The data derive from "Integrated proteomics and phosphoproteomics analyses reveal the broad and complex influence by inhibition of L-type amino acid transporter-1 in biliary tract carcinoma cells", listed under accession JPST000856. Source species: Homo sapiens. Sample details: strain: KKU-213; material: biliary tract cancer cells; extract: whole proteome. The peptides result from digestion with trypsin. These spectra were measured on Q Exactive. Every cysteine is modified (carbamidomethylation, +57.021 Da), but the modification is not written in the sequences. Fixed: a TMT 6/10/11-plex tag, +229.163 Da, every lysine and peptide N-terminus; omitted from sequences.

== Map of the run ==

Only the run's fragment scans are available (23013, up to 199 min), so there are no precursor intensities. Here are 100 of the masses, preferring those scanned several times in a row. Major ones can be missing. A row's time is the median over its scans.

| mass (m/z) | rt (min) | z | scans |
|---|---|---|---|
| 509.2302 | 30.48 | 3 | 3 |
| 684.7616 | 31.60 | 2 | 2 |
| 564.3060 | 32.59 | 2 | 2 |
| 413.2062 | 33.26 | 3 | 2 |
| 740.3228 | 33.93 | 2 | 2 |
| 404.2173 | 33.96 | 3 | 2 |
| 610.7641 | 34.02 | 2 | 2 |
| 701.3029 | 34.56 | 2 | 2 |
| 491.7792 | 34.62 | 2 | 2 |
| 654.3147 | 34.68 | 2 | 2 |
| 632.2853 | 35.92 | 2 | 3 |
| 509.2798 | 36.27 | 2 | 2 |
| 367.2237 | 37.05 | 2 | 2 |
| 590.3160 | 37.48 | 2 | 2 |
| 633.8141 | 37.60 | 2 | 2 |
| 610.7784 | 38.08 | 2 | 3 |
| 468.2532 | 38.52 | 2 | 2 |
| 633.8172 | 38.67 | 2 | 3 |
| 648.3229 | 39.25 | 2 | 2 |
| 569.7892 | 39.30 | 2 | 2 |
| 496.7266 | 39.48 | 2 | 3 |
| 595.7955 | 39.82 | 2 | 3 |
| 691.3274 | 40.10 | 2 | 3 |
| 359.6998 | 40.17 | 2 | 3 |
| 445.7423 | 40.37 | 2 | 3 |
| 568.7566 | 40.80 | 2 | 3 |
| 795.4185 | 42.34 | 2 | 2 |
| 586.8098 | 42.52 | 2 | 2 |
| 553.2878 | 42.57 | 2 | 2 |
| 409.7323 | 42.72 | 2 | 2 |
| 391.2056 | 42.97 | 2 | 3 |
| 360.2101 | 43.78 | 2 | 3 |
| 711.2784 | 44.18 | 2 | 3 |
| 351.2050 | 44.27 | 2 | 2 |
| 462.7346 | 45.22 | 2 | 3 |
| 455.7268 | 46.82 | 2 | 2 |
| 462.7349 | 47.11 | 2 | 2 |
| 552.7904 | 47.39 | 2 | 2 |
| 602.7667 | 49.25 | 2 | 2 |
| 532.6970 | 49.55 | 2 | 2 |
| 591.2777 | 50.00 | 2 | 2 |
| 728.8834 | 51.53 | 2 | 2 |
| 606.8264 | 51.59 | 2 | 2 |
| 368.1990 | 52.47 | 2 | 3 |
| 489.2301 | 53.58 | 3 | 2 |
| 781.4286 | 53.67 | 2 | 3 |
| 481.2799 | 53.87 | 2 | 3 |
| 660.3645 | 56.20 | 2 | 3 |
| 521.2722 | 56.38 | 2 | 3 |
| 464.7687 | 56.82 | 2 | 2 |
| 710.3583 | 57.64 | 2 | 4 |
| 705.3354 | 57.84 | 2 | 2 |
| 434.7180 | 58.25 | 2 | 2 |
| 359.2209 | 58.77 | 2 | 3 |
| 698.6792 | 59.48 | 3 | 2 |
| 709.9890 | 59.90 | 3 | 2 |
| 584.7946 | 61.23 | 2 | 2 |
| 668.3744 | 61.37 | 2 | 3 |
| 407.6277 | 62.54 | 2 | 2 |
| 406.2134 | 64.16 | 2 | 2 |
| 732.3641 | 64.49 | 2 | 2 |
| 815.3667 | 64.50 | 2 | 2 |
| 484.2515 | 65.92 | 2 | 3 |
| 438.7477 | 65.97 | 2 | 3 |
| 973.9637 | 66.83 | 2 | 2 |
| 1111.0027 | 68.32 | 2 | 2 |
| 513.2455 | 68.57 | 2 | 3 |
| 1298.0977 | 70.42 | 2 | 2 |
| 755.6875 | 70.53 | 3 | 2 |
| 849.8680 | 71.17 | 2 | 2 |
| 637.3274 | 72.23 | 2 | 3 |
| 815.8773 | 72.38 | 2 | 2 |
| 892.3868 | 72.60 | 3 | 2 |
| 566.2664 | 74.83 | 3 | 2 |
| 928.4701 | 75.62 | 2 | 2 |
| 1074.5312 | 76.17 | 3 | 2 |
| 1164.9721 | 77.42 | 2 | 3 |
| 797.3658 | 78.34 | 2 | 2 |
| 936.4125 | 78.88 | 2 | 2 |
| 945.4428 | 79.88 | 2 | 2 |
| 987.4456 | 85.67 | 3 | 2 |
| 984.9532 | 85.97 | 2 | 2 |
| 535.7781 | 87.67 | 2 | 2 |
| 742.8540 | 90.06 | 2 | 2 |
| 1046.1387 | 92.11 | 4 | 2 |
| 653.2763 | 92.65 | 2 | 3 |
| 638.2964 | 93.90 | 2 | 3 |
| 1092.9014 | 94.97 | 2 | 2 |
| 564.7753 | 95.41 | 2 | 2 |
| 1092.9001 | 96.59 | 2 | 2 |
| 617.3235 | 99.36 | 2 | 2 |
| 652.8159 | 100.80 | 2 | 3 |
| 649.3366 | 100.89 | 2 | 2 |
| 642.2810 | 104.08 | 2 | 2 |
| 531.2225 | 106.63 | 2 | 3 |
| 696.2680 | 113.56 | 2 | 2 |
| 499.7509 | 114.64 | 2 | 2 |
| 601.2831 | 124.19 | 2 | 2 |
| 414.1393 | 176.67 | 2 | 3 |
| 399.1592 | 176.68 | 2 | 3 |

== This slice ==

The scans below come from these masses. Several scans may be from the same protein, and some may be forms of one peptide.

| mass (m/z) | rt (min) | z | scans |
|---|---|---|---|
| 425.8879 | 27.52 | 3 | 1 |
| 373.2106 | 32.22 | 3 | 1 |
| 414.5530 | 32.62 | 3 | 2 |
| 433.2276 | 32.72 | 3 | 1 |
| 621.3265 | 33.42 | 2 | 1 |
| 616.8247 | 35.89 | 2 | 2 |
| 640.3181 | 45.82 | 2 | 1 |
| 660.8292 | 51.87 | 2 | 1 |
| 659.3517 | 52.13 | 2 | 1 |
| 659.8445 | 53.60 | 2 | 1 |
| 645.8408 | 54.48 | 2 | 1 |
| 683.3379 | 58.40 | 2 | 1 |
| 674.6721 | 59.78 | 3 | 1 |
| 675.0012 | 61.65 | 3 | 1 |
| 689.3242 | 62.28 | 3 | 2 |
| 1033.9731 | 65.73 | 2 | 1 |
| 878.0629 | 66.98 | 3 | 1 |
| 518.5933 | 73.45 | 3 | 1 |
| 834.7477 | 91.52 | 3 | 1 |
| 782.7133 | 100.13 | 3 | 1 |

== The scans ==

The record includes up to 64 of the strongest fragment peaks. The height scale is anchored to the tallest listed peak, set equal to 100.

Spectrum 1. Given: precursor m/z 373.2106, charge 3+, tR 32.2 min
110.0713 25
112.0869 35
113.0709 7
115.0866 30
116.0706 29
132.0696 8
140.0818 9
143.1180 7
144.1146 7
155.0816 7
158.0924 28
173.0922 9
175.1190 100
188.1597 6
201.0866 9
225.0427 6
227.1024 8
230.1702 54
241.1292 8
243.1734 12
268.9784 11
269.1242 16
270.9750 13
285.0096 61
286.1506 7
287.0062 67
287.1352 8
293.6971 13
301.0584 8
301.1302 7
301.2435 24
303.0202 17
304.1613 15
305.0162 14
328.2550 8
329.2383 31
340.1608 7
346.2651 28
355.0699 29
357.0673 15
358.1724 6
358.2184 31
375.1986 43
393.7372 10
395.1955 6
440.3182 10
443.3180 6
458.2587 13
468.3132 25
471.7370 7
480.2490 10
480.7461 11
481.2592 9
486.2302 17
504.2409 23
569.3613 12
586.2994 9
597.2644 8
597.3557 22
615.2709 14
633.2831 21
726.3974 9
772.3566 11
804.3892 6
Annotated peaks:
175.1190  y1
304.1613  y2
375.1986  y3
504.2409  y4
633.2831  y5
395.1955  y6 2+
329.2383  b1
243.1734  b2 2+
158.0924  y1-NH3
286.1506  y2-H2O
287.1352  y2-NH3
358.1724  y3-NH3
486.2302  y4-H2O
615.2709  y5-H2O
772.3566  y6-NH3
468.3132  b2-NH3
597.3557  b3-NH3
726.3974  b4-NH3
301.2435  a1
112.0869  imm R-NH3
230.1702  intact tag
Assignment: VREEAER - high
From: Ensconsin (MAP7, Q14244)

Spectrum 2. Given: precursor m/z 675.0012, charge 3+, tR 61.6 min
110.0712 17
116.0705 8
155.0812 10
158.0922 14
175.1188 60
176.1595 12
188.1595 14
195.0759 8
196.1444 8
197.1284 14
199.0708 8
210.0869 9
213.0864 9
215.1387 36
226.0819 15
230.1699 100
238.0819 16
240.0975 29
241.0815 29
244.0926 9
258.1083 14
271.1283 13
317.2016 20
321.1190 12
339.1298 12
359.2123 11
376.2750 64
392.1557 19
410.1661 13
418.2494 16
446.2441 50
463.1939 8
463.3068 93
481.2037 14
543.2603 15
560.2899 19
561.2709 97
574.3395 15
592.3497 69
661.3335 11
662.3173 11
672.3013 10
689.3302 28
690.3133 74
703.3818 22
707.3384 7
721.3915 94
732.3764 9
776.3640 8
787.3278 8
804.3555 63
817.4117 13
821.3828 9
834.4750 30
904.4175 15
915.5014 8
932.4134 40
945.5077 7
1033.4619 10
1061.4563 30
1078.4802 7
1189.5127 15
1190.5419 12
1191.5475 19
Annotated peaks:
376.2750  y1
463.3068  y2
592.3497  y3
721.3915  y4
834.4750  y5
317.2016  b1
446.2441  b2
561.2709  b3
690.3133  b4
804.3555  b5
932.4134  b6
1061.4563  b7
1189.5127  b8
574.3395  y3-H2O
703.3818  y4-H2O
945.5077  y6-NH3
543.2603  b3-H2O
672.3013  b4-H2O
787.3278  b5-NH3
418.2494  a2
662.3173  a4
776.3640  a5
904.4175  a6
1033.4619  a7
226.0819  int. EN-H2O
240.0975  int. QE-H2O
244.0926  int. EN
258.1083  int. QE
230.1699  intact tag
Assignment: SEN(deam)ENQEQIEESK - fairly high; or SENEN(deam)QEQIEESK - very low
These differ only in where the modification sits.
From: Protein disulfide-isomerase TMX3 (TMX3, Q96JJ7)

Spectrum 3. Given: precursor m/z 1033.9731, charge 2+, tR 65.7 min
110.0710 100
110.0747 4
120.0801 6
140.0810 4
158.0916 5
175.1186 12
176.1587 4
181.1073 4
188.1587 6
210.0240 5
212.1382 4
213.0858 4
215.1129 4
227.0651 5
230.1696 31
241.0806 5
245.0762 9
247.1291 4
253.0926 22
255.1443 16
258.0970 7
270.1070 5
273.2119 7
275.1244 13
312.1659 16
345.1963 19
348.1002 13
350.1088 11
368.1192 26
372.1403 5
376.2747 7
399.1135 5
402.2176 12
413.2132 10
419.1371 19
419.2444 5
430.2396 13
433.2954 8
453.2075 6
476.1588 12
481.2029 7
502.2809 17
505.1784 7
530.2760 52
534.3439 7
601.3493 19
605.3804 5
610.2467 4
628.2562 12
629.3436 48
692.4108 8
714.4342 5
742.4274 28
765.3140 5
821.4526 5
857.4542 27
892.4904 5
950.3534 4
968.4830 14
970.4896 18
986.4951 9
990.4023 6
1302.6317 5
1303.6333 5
Annotated peaks:
628.2562  y5
765.3140  y6
345.1963  b1
402.2176  b2
530.2760  b3
629.3436  b4
742.4274  b5
857.4542  b6
986.4951  b7
1302.6317  b10
610.2467  y5-H2O
968.4830  b7-H2O
502.2809  a3
601.3493  a4
714.4342  a5
227.0651  int. N(deam)E-H2O
245.0762  int. N(deam)E
247.1291  int. HH-CO
253.0926  int. HD
275.1244  int. HH
368.1192  int. HDD
481.2029  int. HDDL
505.1784  int. HHDD
110.0710  imm H
230.1696  intact tag
1303.6333  b10 13C
Assignment: DGQVIN(deam)ETSQHHDDLE - high
From: Vimentin (VIM, P08670)

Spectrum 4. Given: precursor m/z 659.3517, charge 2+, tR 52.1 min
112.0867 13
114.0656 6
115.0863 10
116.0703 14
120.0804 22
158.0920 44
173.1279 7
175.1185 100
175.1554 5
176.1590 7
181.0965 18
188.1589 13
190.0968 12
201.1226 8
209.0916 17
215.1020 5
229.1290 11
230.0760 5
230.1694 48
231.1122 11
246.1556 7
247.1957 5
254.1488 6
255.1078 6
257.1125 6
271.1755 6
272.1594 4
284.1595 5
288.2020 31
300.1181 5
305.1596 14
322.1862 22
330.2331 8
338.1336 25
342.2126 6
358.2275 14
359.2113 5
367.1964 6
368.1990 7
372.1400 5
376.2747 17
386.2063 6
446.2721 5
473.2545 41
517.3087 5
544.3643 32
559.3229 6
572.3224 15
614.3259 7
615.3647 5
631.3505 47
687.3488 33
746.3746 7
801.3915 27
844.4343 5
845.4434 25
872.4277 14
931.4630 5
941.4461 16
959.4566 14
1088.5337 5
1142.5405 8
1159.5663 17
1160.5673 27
Annotated peaks:
175.1185  y1
246.1556  y2
446.2721  y4
517.3087  y5
631.3505  y6
746.3746  y7
845.4434  y8
358.2275  b1
473.2545  b2
572.3224  b3
687.3488  b4
801.3915  b5
872.4277  b6
959.4566  b7
158.0920  y1-NH3
229.1290  y2-NH3
342.2126  y3-NH3
614.3259  y6-NH3
941.4461  b7-H2O
330.2331  a1
844.4343  a6
931.4630  a7
173.1279  int. SL-CO
201.1226  int. SL
215.1020  int. DV
230.0760  int. DN
254.1488  int. ASL-H2O
272.1594  int. ASL
112.0867  imm R-NH3
230.1694  intact tag
Assignment: QDVDNASLAR - high
From: Vimentin (VIM, P08670)

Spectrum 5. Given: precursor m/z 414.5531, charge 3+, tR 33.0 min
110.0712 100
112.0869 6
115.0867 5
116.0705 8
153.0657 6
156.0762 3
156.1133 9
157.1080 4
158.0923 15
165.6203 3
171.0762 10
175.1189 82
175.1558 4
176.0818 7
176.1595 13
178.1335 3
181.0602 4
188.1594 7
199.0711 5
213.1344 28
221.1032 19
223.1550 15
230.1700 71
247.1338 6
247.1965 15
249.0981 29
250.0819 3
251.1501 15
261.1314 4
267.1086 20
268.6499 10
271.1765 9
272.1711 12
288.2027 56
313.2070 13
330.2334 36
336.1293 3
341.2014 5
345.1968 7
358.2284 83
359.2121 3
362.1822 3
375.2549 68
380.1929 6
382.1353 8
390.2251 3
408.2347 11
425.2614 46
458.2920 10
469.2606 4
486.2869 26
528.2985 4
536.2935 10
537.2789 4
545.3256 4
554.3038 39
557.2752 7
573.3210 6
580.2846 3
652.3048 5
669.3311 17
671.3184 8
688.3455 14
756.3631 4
Annotated peaks:
175.1189  y1
288.2027  y2
425.2614  y3
213.1344  y3 2+
554.3038  y4
669.3311  y5
756.3631  y6
358.2284  b1
486.2869  b2
573.3210  b3
688.3455  b4
157.1080  y1-H2O
158.0923  y1-NH3
271.1765  y2-NH3
408.2347  y3-NH3
536.2935  y4-H2O
537.2789  y4-NH3
268.6499  y4-H2O 2+
652.3048  y5-NH3
469.2606  b2-NH3
671.3184  b4-NH3
330.2334  a1
458.2920  a2
545.3256  a3
223.1550  int. HL-CO
249.0981  int. EH-H2O
251.1501  int. HL
267.1086  int. EH
362.1822  int. EHL-H2O
380.1929  int. EHL
382.1353  int. N(deam)EH
110.0712  imm H
112.0869  imm R-NH3
230.1700  intact tag
Assignment: QQSN(deam)EHLR - high
From: Alpha-actinin-4 (ACTN4, O43707)

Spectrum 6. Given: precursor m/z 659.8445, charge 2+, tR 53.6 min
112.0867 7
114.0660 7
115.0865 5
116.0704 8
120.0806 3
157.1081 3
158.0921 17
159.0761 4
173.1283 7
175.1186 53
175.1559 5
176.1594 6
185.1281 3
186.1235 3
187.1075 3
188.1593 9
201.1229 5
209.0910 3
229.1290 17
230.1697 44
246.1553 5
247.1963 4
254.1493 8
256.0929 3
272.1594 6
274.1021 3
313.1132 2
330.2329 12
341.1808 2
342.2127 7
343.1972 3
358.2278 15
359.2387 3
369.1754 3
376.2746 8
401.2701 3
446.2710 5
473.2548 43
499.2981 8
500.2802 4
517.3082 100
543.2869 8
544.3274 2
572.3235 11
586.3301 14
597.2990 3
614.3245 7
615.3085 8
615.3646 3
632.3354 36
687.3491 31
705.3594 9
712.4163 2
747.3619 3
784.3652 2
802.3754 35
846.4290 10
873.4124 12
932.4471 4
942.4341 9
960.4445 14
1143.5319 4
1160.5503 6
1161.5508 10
Relative to scan 4, this peptide measures about 0.99 Da heavier. The peaks in common include that scan's b1, b2, b3, b4, y1, y2, y4 and y5. Shifted by that mass: that scan's b5 to 802.3754, b6 to 873.4124, b7 to 960.4445, y6 to 632.3354, y7 to 747.3619.
Annotated peaks:
175.1186  y1
246.1553  y2
359.2387  y3
446.2710  y4
517.3082  y5
632.3354  y6
747.3619  y7
846.4290  y8
358.2278  b1
473.2548  b2
572.3235  b3
687.3491  b4
802.3754  b5
873.4124  b6
960.4445  b7
157.1081  y1-H2O
158.0921  y1-NH3
229.1290  y2-NH3
342.2127  y3-NH3
499.2981  y5-H2O
500.2802  y5-NH3
614.3245  y6-H2O
615.3085  y6-NH3
784.3652  b5-H2O
942.4341  b7-H2O
330.2329  a1
544.3274  a3
932.4471  a7
159.0761  int. AS
173.1283  int. SL-CO
185.1281  int. LA
201.1229  int. SL
254.1493  int. ASL-H2O
256.0929  int. N(deam)AS-H2O
272.1594  int. ASL
274.1021  int. N(deam)AS
343.1972  int. ASLA
112.0867  imm R-NH3
230.1697  intact tag
Assignment: QDVDN(deam)ASLAR - high
From: Vimentin (VIM, P08670)

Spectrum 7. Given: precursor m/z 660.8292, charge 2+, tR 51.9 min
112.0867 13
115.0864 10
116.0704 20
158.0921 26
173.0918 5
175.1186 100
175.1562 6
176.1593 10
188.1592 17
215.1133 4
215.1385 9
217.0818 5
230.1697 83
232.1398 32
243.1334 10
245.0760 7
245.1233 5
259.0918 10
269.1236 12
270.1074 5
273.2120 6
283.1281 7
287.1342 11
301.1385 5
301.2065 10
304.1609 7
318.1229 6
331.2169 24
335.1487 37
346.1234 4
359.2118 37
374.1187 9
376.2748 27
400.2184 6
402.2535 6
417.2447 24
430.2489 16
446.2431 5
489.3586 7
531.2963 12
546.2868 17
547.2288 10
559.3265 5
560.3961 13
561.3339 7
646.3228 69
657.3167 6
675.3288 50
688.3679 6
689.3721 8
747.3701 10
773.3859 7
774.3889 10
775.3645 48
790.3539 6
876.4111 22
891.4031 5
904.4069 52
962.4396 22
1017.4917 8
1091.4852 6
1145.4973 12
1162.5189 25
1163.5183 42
Annotated peaks:
175.1186  y1
304.1609  y2
417.2447  y3
546.2868  y4
675.3288  y5
790.3539  y6
891.4031  y7
962.4396  y8
359.2118  b1
430.2489  b2
531.2963  b3
646.3228  b4
775.3645  b5
904.4069  b6
1017.4917  b7
158.0921  y1-NH3
287.1342  y2-NH3
400.2184  y3-NH3
657.3167  y5-H2O
331.2169  a1
402.2535  a2
747.3701  a5
876.4111  a6
173.0918  int. AT
215.1385  int. EL-CO
217.0818  int. TD
243.1334  int. EL
245.0760  int. DE
259.0918  int. EE
346.1234  int. TDE
374.1187  int. DEE
112.0867  imm R-NH3
230.1697  intact tag
Assignment: EATDEELER - high
From: Cullin-4A (CUL4A, Q13619)

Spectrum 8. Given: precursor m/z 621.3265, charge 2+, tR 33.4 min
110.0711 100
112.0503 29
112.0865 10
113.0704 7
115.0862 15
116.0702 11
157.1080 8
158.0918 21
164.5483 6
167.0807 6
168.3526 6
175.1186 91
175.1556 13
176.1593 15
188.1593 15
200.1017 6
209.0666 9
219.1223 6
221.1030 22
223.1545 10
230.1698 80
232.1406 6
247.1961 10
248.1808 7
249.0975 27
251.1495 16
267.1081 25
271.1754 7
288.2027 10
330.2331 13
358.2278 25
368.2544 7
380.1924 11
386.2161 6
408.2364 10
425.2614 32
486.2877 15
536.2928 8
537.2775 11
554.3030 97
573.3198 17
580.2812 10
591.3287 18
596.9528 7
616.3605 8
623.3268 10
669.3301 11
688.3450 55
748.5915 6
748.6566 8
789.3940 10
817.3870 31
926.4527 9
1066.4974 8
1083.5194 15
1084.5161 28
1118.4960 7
Same neutral mass as scan 5, at another charge and at about the same time. Shared peaks include that scan's b2, b3, b4, y1, y2, y3, y4 and y5.
Annotated peaks:
175.1186  y1
288.2027  y2
425.2614  y3
554.3030  y4
669.3301  y5
358.2278  b1
486.2877  b2
573.3198  b3
688.3450  b4
817.3870  b5
157.1080  y1-H2O
158.0918  y1-NH3
271.1754  y2-NH3
408.2364  y3-NH3
536.2928  y4-H2O
537.2775  y4-NH3
330.2331  a1
789.3940  a5
223.1545  int. HL-CO
249.0975  int. EH-H2O
251.1495  int. HL
267.1081  int. EH
380.1924  int. EHL
110.0711  imm H
112.0865  imm R-NH3
230.1698  intact tag
Assignment: QQSN(deam)EHLR - high
From: Alpha-actinin-4 (ACTN4, O43707)

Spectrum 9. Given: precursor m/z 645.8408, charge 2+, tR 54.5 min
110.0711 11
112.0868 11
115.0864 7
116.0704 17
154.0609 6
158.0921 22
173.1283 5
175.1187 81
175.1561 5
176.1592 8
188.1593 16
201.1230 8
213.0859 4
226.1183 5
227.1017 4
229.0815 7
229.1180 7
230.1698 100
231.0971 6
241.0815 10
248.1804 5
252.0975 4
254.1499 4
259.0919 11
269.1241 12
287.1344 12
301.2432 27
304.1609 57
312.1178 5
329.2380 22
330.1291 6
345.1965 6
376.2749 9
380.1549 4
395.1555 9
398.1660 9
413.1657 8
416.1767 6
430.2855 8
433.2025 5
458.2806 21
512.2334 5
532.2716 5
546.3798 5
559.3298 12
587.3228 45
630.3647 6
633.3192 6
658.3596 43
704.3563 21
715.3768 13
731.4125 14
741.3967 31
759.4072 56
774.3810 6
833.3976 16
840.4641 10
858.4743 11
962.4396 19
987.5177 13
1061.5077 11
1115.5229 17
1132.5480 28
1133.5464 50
Annotated peaks:
175.1187  y1
304.1609  y2
433.2025  y3
532.2716  y4
633.3192  y5
704.3563  y6
833.3976  y7
962.4396  y8
329.2380  b1
458.2806  b2
587.3228  b3
658.3596  b4
759.4072  b5
858.4743  b6
987.5177  b7
158.0921  y1-NH3
287.1344  y2-NH3
416.1767  y3-NH3
741.3967  b5-H2O
840.4641  b6-H2O
301.2432  a1
430.2855  a2
559.3298  a3
630.3647  a4
731.4125  a5
173.1283  int. TV-CO
201.1230  int. TV
229.1180  int. VE
231.0971  int. EE-CO
241.0815  int. EE-H2O
259.0919  int. EE
312.1178  int. EEA-H2O
330.1291  int. EEA
112.0868  imm R-NH3
230.1698  intact tag
Assignment: VEEATVEER - high
From: Ensconsin (MAP7, Q14244)

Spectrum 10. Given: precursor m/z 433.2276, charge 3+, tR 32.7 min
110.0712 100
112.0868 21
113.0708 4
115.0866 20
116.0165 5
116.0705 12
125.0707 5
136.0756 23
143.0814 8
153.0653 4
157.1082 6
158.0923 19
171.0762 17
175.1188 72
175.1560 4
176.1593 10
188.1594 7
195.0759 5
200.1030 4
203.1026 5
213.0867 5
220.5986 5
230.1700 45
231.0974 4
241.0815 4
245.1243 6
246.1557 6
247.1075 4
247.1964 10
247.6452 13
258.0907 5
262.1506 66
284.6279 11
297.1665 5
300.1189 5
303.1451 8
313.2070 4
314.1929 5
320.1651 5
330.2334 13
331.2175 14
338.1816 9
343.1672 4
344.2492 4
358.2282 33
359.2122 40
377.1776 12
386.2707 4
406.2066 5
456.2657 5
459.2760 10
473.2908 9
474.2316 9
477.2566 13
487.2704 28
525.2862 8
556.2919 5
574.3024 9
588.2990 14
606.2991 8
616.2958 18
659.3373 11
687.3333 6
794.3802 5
Annotated peaks:
175.1188  y1
331.2175  y2
247.6452  y3 2+
406.2066  y6 2+
358.2282  b1
487.2704  b2
574.3024  b3
157.1082  y1-H2O
158.0923  y1-NH3
313.2070  y2-H2O
314.1929  y2-NH3
477.2566  y3-NH3
606.2991  y4-NH3
794.3802  y6-NH3
556.2919  b3-H2O
330.2334  a1
459.2760  a2
112.0868  imm R-NH3
136.0756  imm Y
230.1700  intact tag
Assignment: QESTEYRR - high
From: Vimentin (VIM, P08670)

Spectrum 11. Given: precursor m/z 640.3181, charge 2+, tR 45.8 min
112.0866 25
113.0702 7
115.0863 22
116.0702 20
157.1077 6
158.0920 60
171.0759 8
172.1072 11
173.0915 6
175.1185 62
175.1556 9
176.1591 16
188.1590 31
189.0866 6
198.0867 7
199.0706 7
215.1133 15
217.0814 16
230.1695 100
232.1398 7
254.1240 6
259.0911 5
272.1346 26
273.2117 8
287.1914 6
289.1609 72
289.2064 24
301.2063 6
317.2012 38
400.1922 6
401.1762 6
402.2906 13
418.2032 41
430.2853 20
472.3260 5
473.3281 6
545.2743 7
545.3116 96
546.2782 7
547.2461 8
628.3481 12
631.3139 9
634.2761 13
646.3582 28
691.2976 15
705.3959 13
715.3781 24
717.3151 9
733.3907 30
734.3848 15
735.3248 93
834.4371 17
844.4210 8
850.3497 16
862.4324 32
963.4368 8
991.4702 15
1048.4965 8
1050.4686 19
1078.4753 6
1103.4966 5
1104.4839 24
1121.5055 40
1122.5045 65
Annotated peaks:
175.1185  y1
232.1398  y2
289.1609  y3
418.2032  y4
547.2461  y5
634.2761  y6
735.3248  y7
850.3497  y8
963.4368  y9
317.2012  b1
430.2853  b2
545.3116  b3
646.3582  b4
733.3907  b5
862.4324  b6
991.4702  b7
1048.4965  b8
157.1077  y1-H2O
158.0920  y1-NH3
215.1133  y2-NH3
272.1346  y3-NH3
400.1922  y4-H2O
401.1762  y4-NH3
717.3151  y7-H2O
628.3481  b4-H2O
715.3781  b5-H2O
844.4210  b6-H2O
289.2064  a1
402.2906  a2
705.3959  a5
834.4371  a6
631.3139  parent-H2O 2+
171.0759  int. TS-H2O
189.0866  int. TS
199.0706  int. DT-H2O
217.0814  int. DT
259.0911  int. EE
112.0866  imm R-NH3
230.1695  intact tag
Assignment: SLDTSEEGGR - high
From: Condensin complex subunit 3 (NCAPG, Q9BPX3)

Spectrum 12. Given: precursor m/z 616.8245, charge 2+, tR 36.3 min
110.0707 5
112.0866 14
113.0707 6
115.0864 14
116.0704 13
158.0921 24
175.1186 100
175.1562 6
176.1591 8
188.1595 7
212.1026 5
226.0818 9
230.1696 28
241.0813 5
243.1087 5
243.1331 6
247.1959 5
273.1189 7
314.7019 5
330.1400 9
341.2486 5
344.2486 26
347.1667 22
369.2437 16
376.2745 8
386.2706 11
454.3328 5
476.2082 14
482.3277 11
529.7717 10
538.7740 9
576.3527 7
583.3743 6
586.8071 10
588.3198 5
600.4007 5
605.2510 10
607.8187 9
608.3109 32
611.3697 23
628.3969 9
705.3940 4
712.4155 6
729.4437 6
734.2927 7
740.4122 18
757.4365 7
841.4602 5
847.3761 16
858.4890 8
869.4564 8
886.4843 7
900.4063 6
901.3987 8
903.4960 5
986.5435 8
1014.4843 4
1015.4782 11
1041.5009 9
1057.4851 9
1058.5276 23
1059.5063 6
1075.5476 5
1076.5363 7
Annotated peaks:
175.1186  y1
347.1667  y3
476.2082  y4
605.2510  y5
734.2927  y6
847.3761  y7
386.2706  b1
628.3969  b3
757.4365  b4
886.4843  b5
1058.5276  b7
529.7717  b7 2+
158.0921  y1-NH3
273.1189  y2-NH3
330.1400  y3-NH3
482.3277  b2-NH3
611.3697  b3-NH3
740.4122  b4-NH3
869.4564  b5-NH3
1041.5009  b7-NH3
600.4007  a3
729.4437  a4
858.4890  a5
607.8187  parent-H2O 2+
608.3109  parent-NH3 2+
243.1331  int. LE
112.0866  imm R-NH3
230.1696  intact tag
Assignment: RLEEEGDR - high
From: Cullin-4A (CUL4A, Q13619)

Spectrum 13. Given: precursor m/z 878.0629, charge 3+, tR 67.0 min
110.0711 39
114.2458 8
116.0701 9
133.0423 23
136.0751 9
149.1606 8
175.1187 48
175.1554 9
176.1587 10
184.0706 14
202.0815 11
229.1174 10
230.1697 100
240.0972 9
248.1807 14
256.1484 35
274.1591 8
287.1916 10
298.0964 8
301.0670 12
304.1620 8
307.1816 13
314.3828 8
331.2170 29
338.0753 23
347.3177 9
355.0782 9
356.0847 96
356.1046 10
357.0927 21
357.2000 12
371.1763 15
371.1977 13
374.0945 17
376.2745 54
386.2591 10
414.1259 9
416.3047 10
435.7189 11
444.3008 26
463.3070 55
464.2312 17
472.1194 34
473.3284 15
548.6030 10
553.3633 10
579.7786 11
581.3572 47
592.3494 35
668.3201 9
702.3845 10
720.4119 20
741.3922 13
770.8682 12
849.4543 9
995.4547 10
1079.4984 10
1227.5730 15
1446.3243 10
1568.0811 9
Annotated peaks:
376.2745  y1
463.3070  y2
592.3494  y3
720.4119  y4
849.4543  y5
1079.4984  y7
331.2170  b1
444.3008  b2
581.3572  b3
741.3922  b4
371.1977  b4 2+
435.7189  b5 2+
464.2312  b6 2+
416.3047  a2
553.3633  a3
110.0711  imm H
133.0423  imm C(cam)
230.1697  intact tag
Assignment: TLHCEGT(ph)EINSDDEQESK selected as M+2 - low; or TLHCEGTEINS(ph)DDEQESK selected as M+2 - low
These differ only in where the modification sits.
From: Condensin complex subunit 3 (NCAPG, Q9BPX3)

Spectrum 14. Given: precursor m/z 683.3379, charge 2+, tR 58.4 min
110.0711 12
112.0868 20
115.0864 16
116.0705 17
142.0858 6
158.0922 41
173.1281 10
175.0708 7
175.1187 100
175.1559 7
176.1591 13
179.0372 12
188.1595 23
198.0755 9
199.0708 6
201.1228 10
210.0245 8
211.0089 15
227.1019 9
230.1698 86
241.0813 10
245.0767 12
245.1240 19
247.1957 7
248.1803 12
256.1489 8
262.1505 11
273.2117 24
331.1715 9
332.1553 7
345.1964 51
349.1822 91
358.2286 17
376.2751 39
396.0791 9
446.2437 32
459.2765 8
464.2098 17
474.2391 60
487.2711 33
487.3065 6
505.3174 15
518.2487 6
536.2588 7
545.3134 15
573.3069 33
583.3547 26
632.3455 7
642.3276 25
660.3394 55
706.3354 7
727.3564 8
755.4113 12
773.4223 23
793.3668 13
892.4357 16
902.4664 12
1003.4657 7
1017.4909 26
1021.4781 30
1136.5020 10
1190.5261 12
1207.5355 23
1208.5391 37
Annotated peaks:
175.1187  y1
262.1505  y2
349.1822  y3
464.2098  y4
706.3354  y6
793.3668  y7
892.4357  y8
1021.4781  y9
345.1964  b1
474.2391  b2
573.3069  b3
660.3394  b4
773.4223  b5
902.4664  b6
1017.4909  b7
158.0922  y1-NH3
245.1240  y2-NH3
331.1715  y3-H2O
332.1553  y3-NH3
1003.4657  y9-H2O
642.3276  b4-H2O
755.4113  b5-H2O
446.2437  a2
545.3134  a3
632.3455  a4
173.1281  int. SL-CO
175.0708  int. SS
201.1228  int. SL
245.0767  int. ED
112.0868  imm R-NH3
230.1698  intact tag
Assignment: DEVSLEDSSR - high
From: Stromal interaction molecule 2 (STIM2, Q9P246)

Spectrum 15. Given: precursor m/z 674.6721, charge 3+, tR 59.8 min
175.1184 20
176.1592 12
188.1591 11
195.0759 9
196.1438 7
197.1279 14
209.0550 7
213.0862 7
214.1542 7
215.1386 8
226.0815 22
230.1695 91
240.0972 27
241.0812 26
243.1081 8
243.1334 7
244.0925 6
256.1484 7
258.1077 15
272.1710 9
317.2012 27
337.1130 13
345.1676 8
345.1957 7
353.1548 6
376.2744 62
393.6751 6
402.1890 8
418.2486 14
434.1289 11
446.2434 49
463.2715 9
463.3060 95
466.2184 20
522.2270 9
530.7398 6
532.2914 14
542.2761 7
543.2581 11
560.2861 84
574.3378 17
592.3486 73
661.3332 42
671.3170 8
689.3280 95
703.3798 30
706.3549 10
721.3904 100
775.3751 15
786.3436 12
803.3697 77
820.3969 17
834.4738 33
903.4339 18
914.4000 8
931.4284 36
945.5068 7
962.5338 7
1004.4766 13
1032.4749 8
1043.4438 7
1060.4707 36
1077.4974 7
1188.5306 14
Compared with scan 2, this peptide measures about 0.99 Da lighter. Recurring here: scan 2's b1, b2, y1, y2, y3, y4 and y5. Shifted by that mass: scan 2's b3 to 560.2861, b4 to 689.3280, b5 to 803.3697, b6 to 931.4284, b7 to 1060.4707.
Annotated peaks:
376.2744  y1
463.3060  y2
592.3486  y3
721.3904  y4
834.4738  y5
962.5338  y6
317.2012  b1
446.2434  b2
560.2861  b3
689.3280  b4
803.3697  b5
931.4284  b6
1060.4707  b7
1188.5306  b8
574.3378  y3-H2O
703.3798  y4-H2O
945.5068  y6-NH3
542.2761  b3-H2O
543.2581  b3-NH3
671.3170  b4-H2O
786.3436  b5-NH3
914.4000  b6-NH3
1043.4438  b7-NH3
418.2486  a2
532.2914  a3
661.3332  a4
775.3751  a5
903.4339  a6
1032.4749  a7
215.1386  int. IE-CO
226.0815  int. EN-H2O
240.0972  int. QE-H2O
243.1081  int. NQ
243.1334  int. IE
244.0925  int. EN
258.1077  int. QE
230.1695  intact tag
Assignment: SENENQEQIEESK - high
From: Protein disulfide-isomerase TMX3 (TMX3, Q96JJ7)

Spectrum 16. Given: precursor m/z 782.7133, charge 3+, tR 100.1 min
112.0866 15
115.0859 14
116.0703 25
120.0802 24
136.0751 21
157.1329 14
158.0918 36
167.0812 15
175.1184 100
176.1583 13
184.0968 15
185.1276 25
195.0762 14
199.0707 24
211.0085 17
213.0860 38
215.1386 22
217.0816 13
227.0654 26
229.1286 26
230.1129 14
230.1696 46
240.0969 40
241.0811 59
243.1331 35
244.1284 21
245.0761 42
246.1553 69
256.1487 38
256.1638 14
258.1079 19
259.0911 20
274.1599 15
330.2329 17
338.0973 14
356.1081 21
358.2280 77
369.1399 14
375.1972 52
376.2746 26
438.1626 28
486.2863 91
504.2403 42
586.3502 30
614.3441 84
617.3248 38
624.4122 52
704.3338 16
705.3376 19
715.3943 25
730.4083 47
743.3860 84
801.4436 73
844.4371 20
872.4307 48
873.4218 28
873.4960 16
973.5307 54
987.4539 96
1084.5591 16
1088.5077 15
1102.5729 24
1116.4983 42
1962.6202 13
Annotated peaks:
175.1184  y1
246.1553  y2
375.1972  y3
504.2403  y4
617.3248  y5
730.4083  y6
801.4436  y7
973.5307  y9
1102.5729  y10
358.2280  b1
486.2863  b2
614.3441  b3
743.3860  b4
872.4307  b5
987.4539  b6
1116.4983  b7
158.0918  y1-NH3
229.1286  y2-NH3
1084.5591  y10-H2O
330.2329  a1
586.3502  a3
715.3943  a4
844.4371  a5
1088.5077  a7
157.1329  int. AL-CO
185.1276  int. AL
215.1386  int. LE-CO
217.0816  int. ED-CO
227.0654  int. ED-H2O
230.1129  int. QE-CO
240.0969  int. QE-H2O
241.0811  int. EE-H2O
243.1331  int. LE
244.1284  int. TAA
245.0761  int. ED
256.1638  int. AAL
258.1079  int. QE
259.0911  int. EE
112.0866  imm R-NH3
230.1696  intact tag
Assignment: QQQEEDEQETAALLEEAR - high
From: Splicing factor YJU2 (YJU2, Q9BW85)

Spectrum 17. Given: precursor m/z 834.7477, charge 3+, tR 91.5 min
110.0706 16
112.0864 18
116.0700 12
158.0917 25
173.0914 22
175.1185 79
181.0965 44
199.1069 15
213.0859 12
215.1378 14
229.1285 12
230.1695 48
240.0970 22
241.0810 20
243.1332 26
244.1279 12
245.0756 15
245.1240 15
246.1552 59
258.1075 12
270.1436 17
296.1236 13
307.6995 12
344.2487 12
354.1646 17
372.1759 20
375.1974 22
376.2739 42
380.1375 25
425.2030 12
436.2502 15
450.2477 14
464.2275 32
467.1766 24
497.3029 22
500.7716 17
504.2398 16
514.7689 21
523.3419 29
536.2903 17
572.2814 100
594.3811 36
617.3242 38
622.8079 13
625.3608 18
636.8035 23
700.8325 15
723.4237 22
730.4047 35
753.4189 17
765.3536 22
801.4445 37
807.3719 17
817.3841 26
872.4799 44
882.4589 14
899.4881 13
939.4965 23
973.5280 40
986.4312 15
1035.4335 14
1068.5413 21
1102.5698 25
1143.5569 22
Against scan 16, the neutral mass is about 156.10 Da heavier. Shared peaks include that scan's y2, y3, y4, y5, y6, y7, y9 and y10. Moved by the same mass: that scan's b4 to 899.4881 (b5 here), b6 to 1143.5569 (b7 here).
Annotated peaks:
175.1185  y1
246.1552  y2
375.1974  y3
504.2398  y4
617.3242  y5
730.4047  y6
801.4445  y7
872.4799  y8
973.5280  y9
1102.5698  y10
899.4881  b5
450.2477  b5 2+
514.7689  b6 2+
1143.5569  b7
572.2814  b7 2+
636.8035  b8 2+
700.8325  b9 2+
765.3536  b10 2+
158.0917  y1-NH3
229.1285  y2-NH3
986.4312  y17-NH3 2+
497.3029  b2-NH3
625.3608  b3-NH3
753.4189  b4-NH3
882.4589  b5-NH3
173.0914  int. TA
215.1378  int. LE-CO
240.0970  int. QE-H2O
243.1332  int. LE
244.1279  int. TAA
245.0756  int. ED
258.1075  int. QE
354.1646  int. LEE-H2O
372.1759  int. LEE
112.0864  imm R-NH3
230.1695  intact tag
Assignment: RQQQEEDEQETAALLEEAR - high
From: Splicing factor YJU2 (YJU2, Q9BW85)

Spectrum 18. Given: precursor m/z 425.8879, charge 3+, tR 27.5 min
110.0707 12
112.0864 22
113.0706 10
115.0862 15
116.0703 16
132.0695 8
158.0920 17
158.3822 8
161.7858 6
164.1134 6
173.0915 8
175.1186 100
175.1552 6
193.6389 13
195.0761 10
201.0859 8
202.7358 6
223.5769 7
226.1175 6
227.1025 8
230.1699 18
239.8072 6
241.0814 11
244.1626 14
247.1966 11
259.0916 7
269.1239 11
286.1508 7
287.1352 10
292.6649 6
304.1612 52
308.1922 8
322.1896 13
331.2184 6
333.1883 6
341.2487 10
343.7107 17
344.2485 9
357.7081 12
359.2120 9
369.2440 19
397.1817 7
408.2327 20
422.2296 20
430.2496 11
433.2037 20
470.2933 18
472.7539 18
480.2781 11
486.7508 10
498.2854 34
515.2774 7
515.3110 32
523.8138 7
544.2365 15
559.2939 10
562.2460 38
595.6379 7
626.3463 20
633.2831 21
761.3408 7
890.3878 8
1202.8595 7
Annotated peaks:
175.1186  y1
304.1612  y2
433.2037  y3
562.2460  y4
633.2831  y5
761.3408  y6
890.3878  y7
193.6389  b1 2+
515.3110  b2
322.1896  b3 2+
357.7081  b4 2+
422.2296  b5 2+
486.7508  b6 2+
158.0920  y1-NH3
286.1508  y2-H2O
287.1352  y2-NH3
544.2365  y4-H2O
498.2854  b2-NH3
626.3463  b3-NH3
173.0915  int. AE-CO
201.0859  int. AE
241.0814  int. EE-H2O
259.0916  int. EE
112.0864  imm R-NH3
230.1699  intact tag
Assignment: REQAEEER - high
From: ATPase inhibitor, mitochondrial (ATP5IF1, Q9UII2)

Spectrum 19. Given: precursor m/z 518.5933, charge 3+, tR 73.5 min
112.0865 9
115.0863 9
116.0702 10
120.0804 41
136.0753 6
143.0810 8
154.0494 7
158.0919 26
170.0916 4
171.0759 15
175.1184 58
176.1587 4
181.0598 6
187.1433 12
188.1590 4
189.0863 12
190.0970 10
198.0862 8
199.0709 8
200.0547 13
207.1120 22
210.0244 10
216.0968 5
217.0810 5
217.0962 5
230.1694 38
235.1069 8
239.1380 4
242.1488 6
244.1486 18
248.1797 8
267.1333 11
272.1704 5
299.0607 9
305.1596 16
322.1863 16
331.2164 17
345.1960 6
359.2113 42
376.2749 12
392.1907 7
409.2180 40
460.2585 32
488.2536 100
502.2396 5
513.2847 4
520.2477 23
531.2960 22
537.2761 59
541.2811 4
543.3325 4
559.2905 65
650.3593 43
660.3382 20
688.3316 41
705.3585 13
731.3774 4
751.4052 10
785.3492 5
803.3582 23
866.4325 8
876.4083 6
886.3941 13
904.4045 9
Annotated peaks:
175.1184  y1
322.1863  y2
409.2180  y3
537.2761  y4
650.3593  y5
751.4052  y6
866.4325  y7
359.2113  b1
488.2536  b2
559.2905  b3
688.3316  b4
803.3582  b5
904.4045  b6
158.0919  y1-NH3
305.1596  y2-NH3
392.1907  y3-NH3
520.2477  y4-NH3
541.2811  b3-H2O
785.3492  b5-H2O
886.3941  b6-H2O
331.2164  a1
460.2585  a2
531.2960  a3
660.3382  a4
876.4083  a6
189.0863  int. N(deam)T-CO
198.0862  int. QS-H2O
199.0709  int. N(deam)T-H2O
207.1120  int. SF-CO
216.0968  int. QS
217.0810  int. N(deam)T
217.0962  int. SF-H2O
235.1069  int. SF
242.1488  int. LQ
112.0865  imm R-NH3
120.0804  imm F
230.1694  intact tag
Assignment: EEAEN(deam)TLQSFR - high
From: Vimentin (VIM, P08670)

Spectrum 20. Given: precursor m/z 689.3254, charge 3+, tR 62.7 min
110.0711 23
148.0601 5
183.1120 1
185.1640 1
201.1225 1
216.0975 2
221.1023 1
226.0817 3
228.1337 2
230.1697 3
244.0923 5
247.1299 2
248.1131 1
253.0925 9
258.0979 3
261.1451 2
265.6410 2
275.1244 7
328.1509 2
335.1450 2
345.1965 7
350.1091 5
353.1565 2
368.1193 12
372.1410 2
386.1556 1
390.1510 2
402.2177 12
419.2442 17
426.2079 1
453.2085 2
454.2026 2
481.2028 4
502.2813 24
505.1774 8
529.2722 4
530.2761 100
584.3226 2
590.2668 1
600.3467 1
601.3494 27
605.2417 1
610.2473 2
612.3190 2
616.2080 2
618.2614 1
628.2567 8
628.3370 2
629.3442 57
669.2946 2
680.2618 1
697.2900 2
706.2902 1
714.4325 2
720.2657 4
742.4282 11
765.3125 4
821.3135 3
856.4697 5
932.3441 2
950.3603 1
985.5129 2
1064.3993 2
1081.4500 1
Compared with scan 3, this peptide measures about 0.98 Da lighter. Shared peaks include that scan's b1, b2, b3, b4, b5, y5 and y6. Shifted by that mass: that scan's b6 to 856.4697, b7 to 985.5129.
Annotated peaks:
148.0601  y1
261.1451  y2
628.2567  y5
765.3125  y6
1081.4500  y9
345.1965  b1
402.2177  b2
530.2761  b3
629.3442  b4
742.4282  b5
856.4697  b6
985.5129  b7
610.2473  y5-H2O
612.3190  b4-NH3
502.2813  a3
601.3494  a4
714.4325  a5
216.0975  int. SQ
226.0817  int. NE-H2O
228.1337  int. QV
244.0923  int. NE
247.1299  int. HH-CO
253.0925  int. HD
275.1244  int. HH
335.1450  int. SQH-H2O
353.1565  int. SQH
368.1193  int. HDD
390.1510  int. HHD
454.2026  int. TSQH
481.2028  int. HDDL
505.1774  int. HHDD
110.0711  imm H
230.1697  intact tag
Assignment: DGQVINETSQHHDDLE - high
From: Vimentin (VIM, P08670)

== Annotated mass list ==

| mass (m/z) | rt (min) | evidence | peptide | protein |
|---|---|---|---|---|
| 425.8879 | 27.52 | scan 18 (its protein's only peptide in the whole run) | REQAEEER | ATP5IF1 (rests on one peptide) |
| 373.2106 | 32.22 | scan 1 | VREEAER | MAP7 |
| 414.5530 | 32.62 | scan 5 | QQSN(deam)EHLR | ACTN4 |
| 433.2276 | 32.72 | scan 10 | QESTEYRR | VIM |
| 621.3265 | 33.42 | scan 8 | QQSN(deam)EHLR | ACTN4 |
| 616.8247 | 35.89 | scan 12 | RLEEEGDR | CUL4A |
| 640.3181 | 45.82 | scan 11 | SLDTSEEGGR | NCAPG |
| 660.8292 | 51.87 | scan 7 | EATDEELER | CUL4A |
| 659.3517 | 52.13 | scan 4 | QDVDNASLAR | VIM |
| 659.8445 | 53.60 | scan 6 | QDVDN(deam)ASLAR | VIM |
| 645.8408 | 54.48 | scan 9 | VEEATVEER | MAP7 |
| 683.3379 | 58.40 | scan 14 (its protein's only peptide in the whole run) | DEVSLEDSSR | STIM2 (rests on one peptide) |
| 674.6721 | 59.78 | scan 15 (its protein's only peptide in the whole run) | SENENQEQIEESK | TMX3 (rests on one peptide) |
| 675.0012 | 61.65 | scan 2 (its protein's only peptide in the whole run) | SEN(deam)ENQEQIEESK (site uncertain) | TMX3 (rests on one peptide) |
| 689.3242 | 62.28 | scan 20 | DGQVINETSQHHDDLE | VIM |
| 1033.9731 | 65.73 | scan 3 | DGQVIN(deam)ETSQHHDDLE | VIM |
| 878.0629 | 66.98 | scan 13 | TLHCEGT(ph)EINSDDEQESK selected as M+2 (site uncertain) | NCAPG |
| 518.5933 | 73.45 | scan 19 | EEAEN(deam)TLQSFR | VIM |
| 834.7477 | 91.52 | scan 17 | RQQQEEDEQETAALLEEAR | YJU2 |
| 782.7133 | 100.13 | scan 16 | QQQEEDEQETAALLEEAR | YJU2 |

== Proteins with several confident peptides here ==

- Scans 1 and 9: 2 peptides of Ensconsin (MAP7, Q14244). These scans cover residues 407-415 and 574-580 of its 749 residues.
- Scans 3, 4, 6, 10, 19 and 20: 4 peptides of Vimentin (VIM, P08670). These scans cover residues 197-217, 314-321 and 451-466 of its 466 residues.
- Scans 7 and 12: 2 peptides of Cullin-4A (CUL4A, Q13619). These scans cover residues 266-273 and 423-431 of its 759 residues.
- Scans 11 and 13: 2 peptides of Condensin complex subunit 3 (NCAPG, Q9BPX3). These scans cover residues 411-420 and 664-681 of its 1015 residues.
- Scans 16 and 17: 2 peptides of Splicing factor YJU2 (YJU2, Q9BW85). These scans cover residues 185-203 of its 323 residues.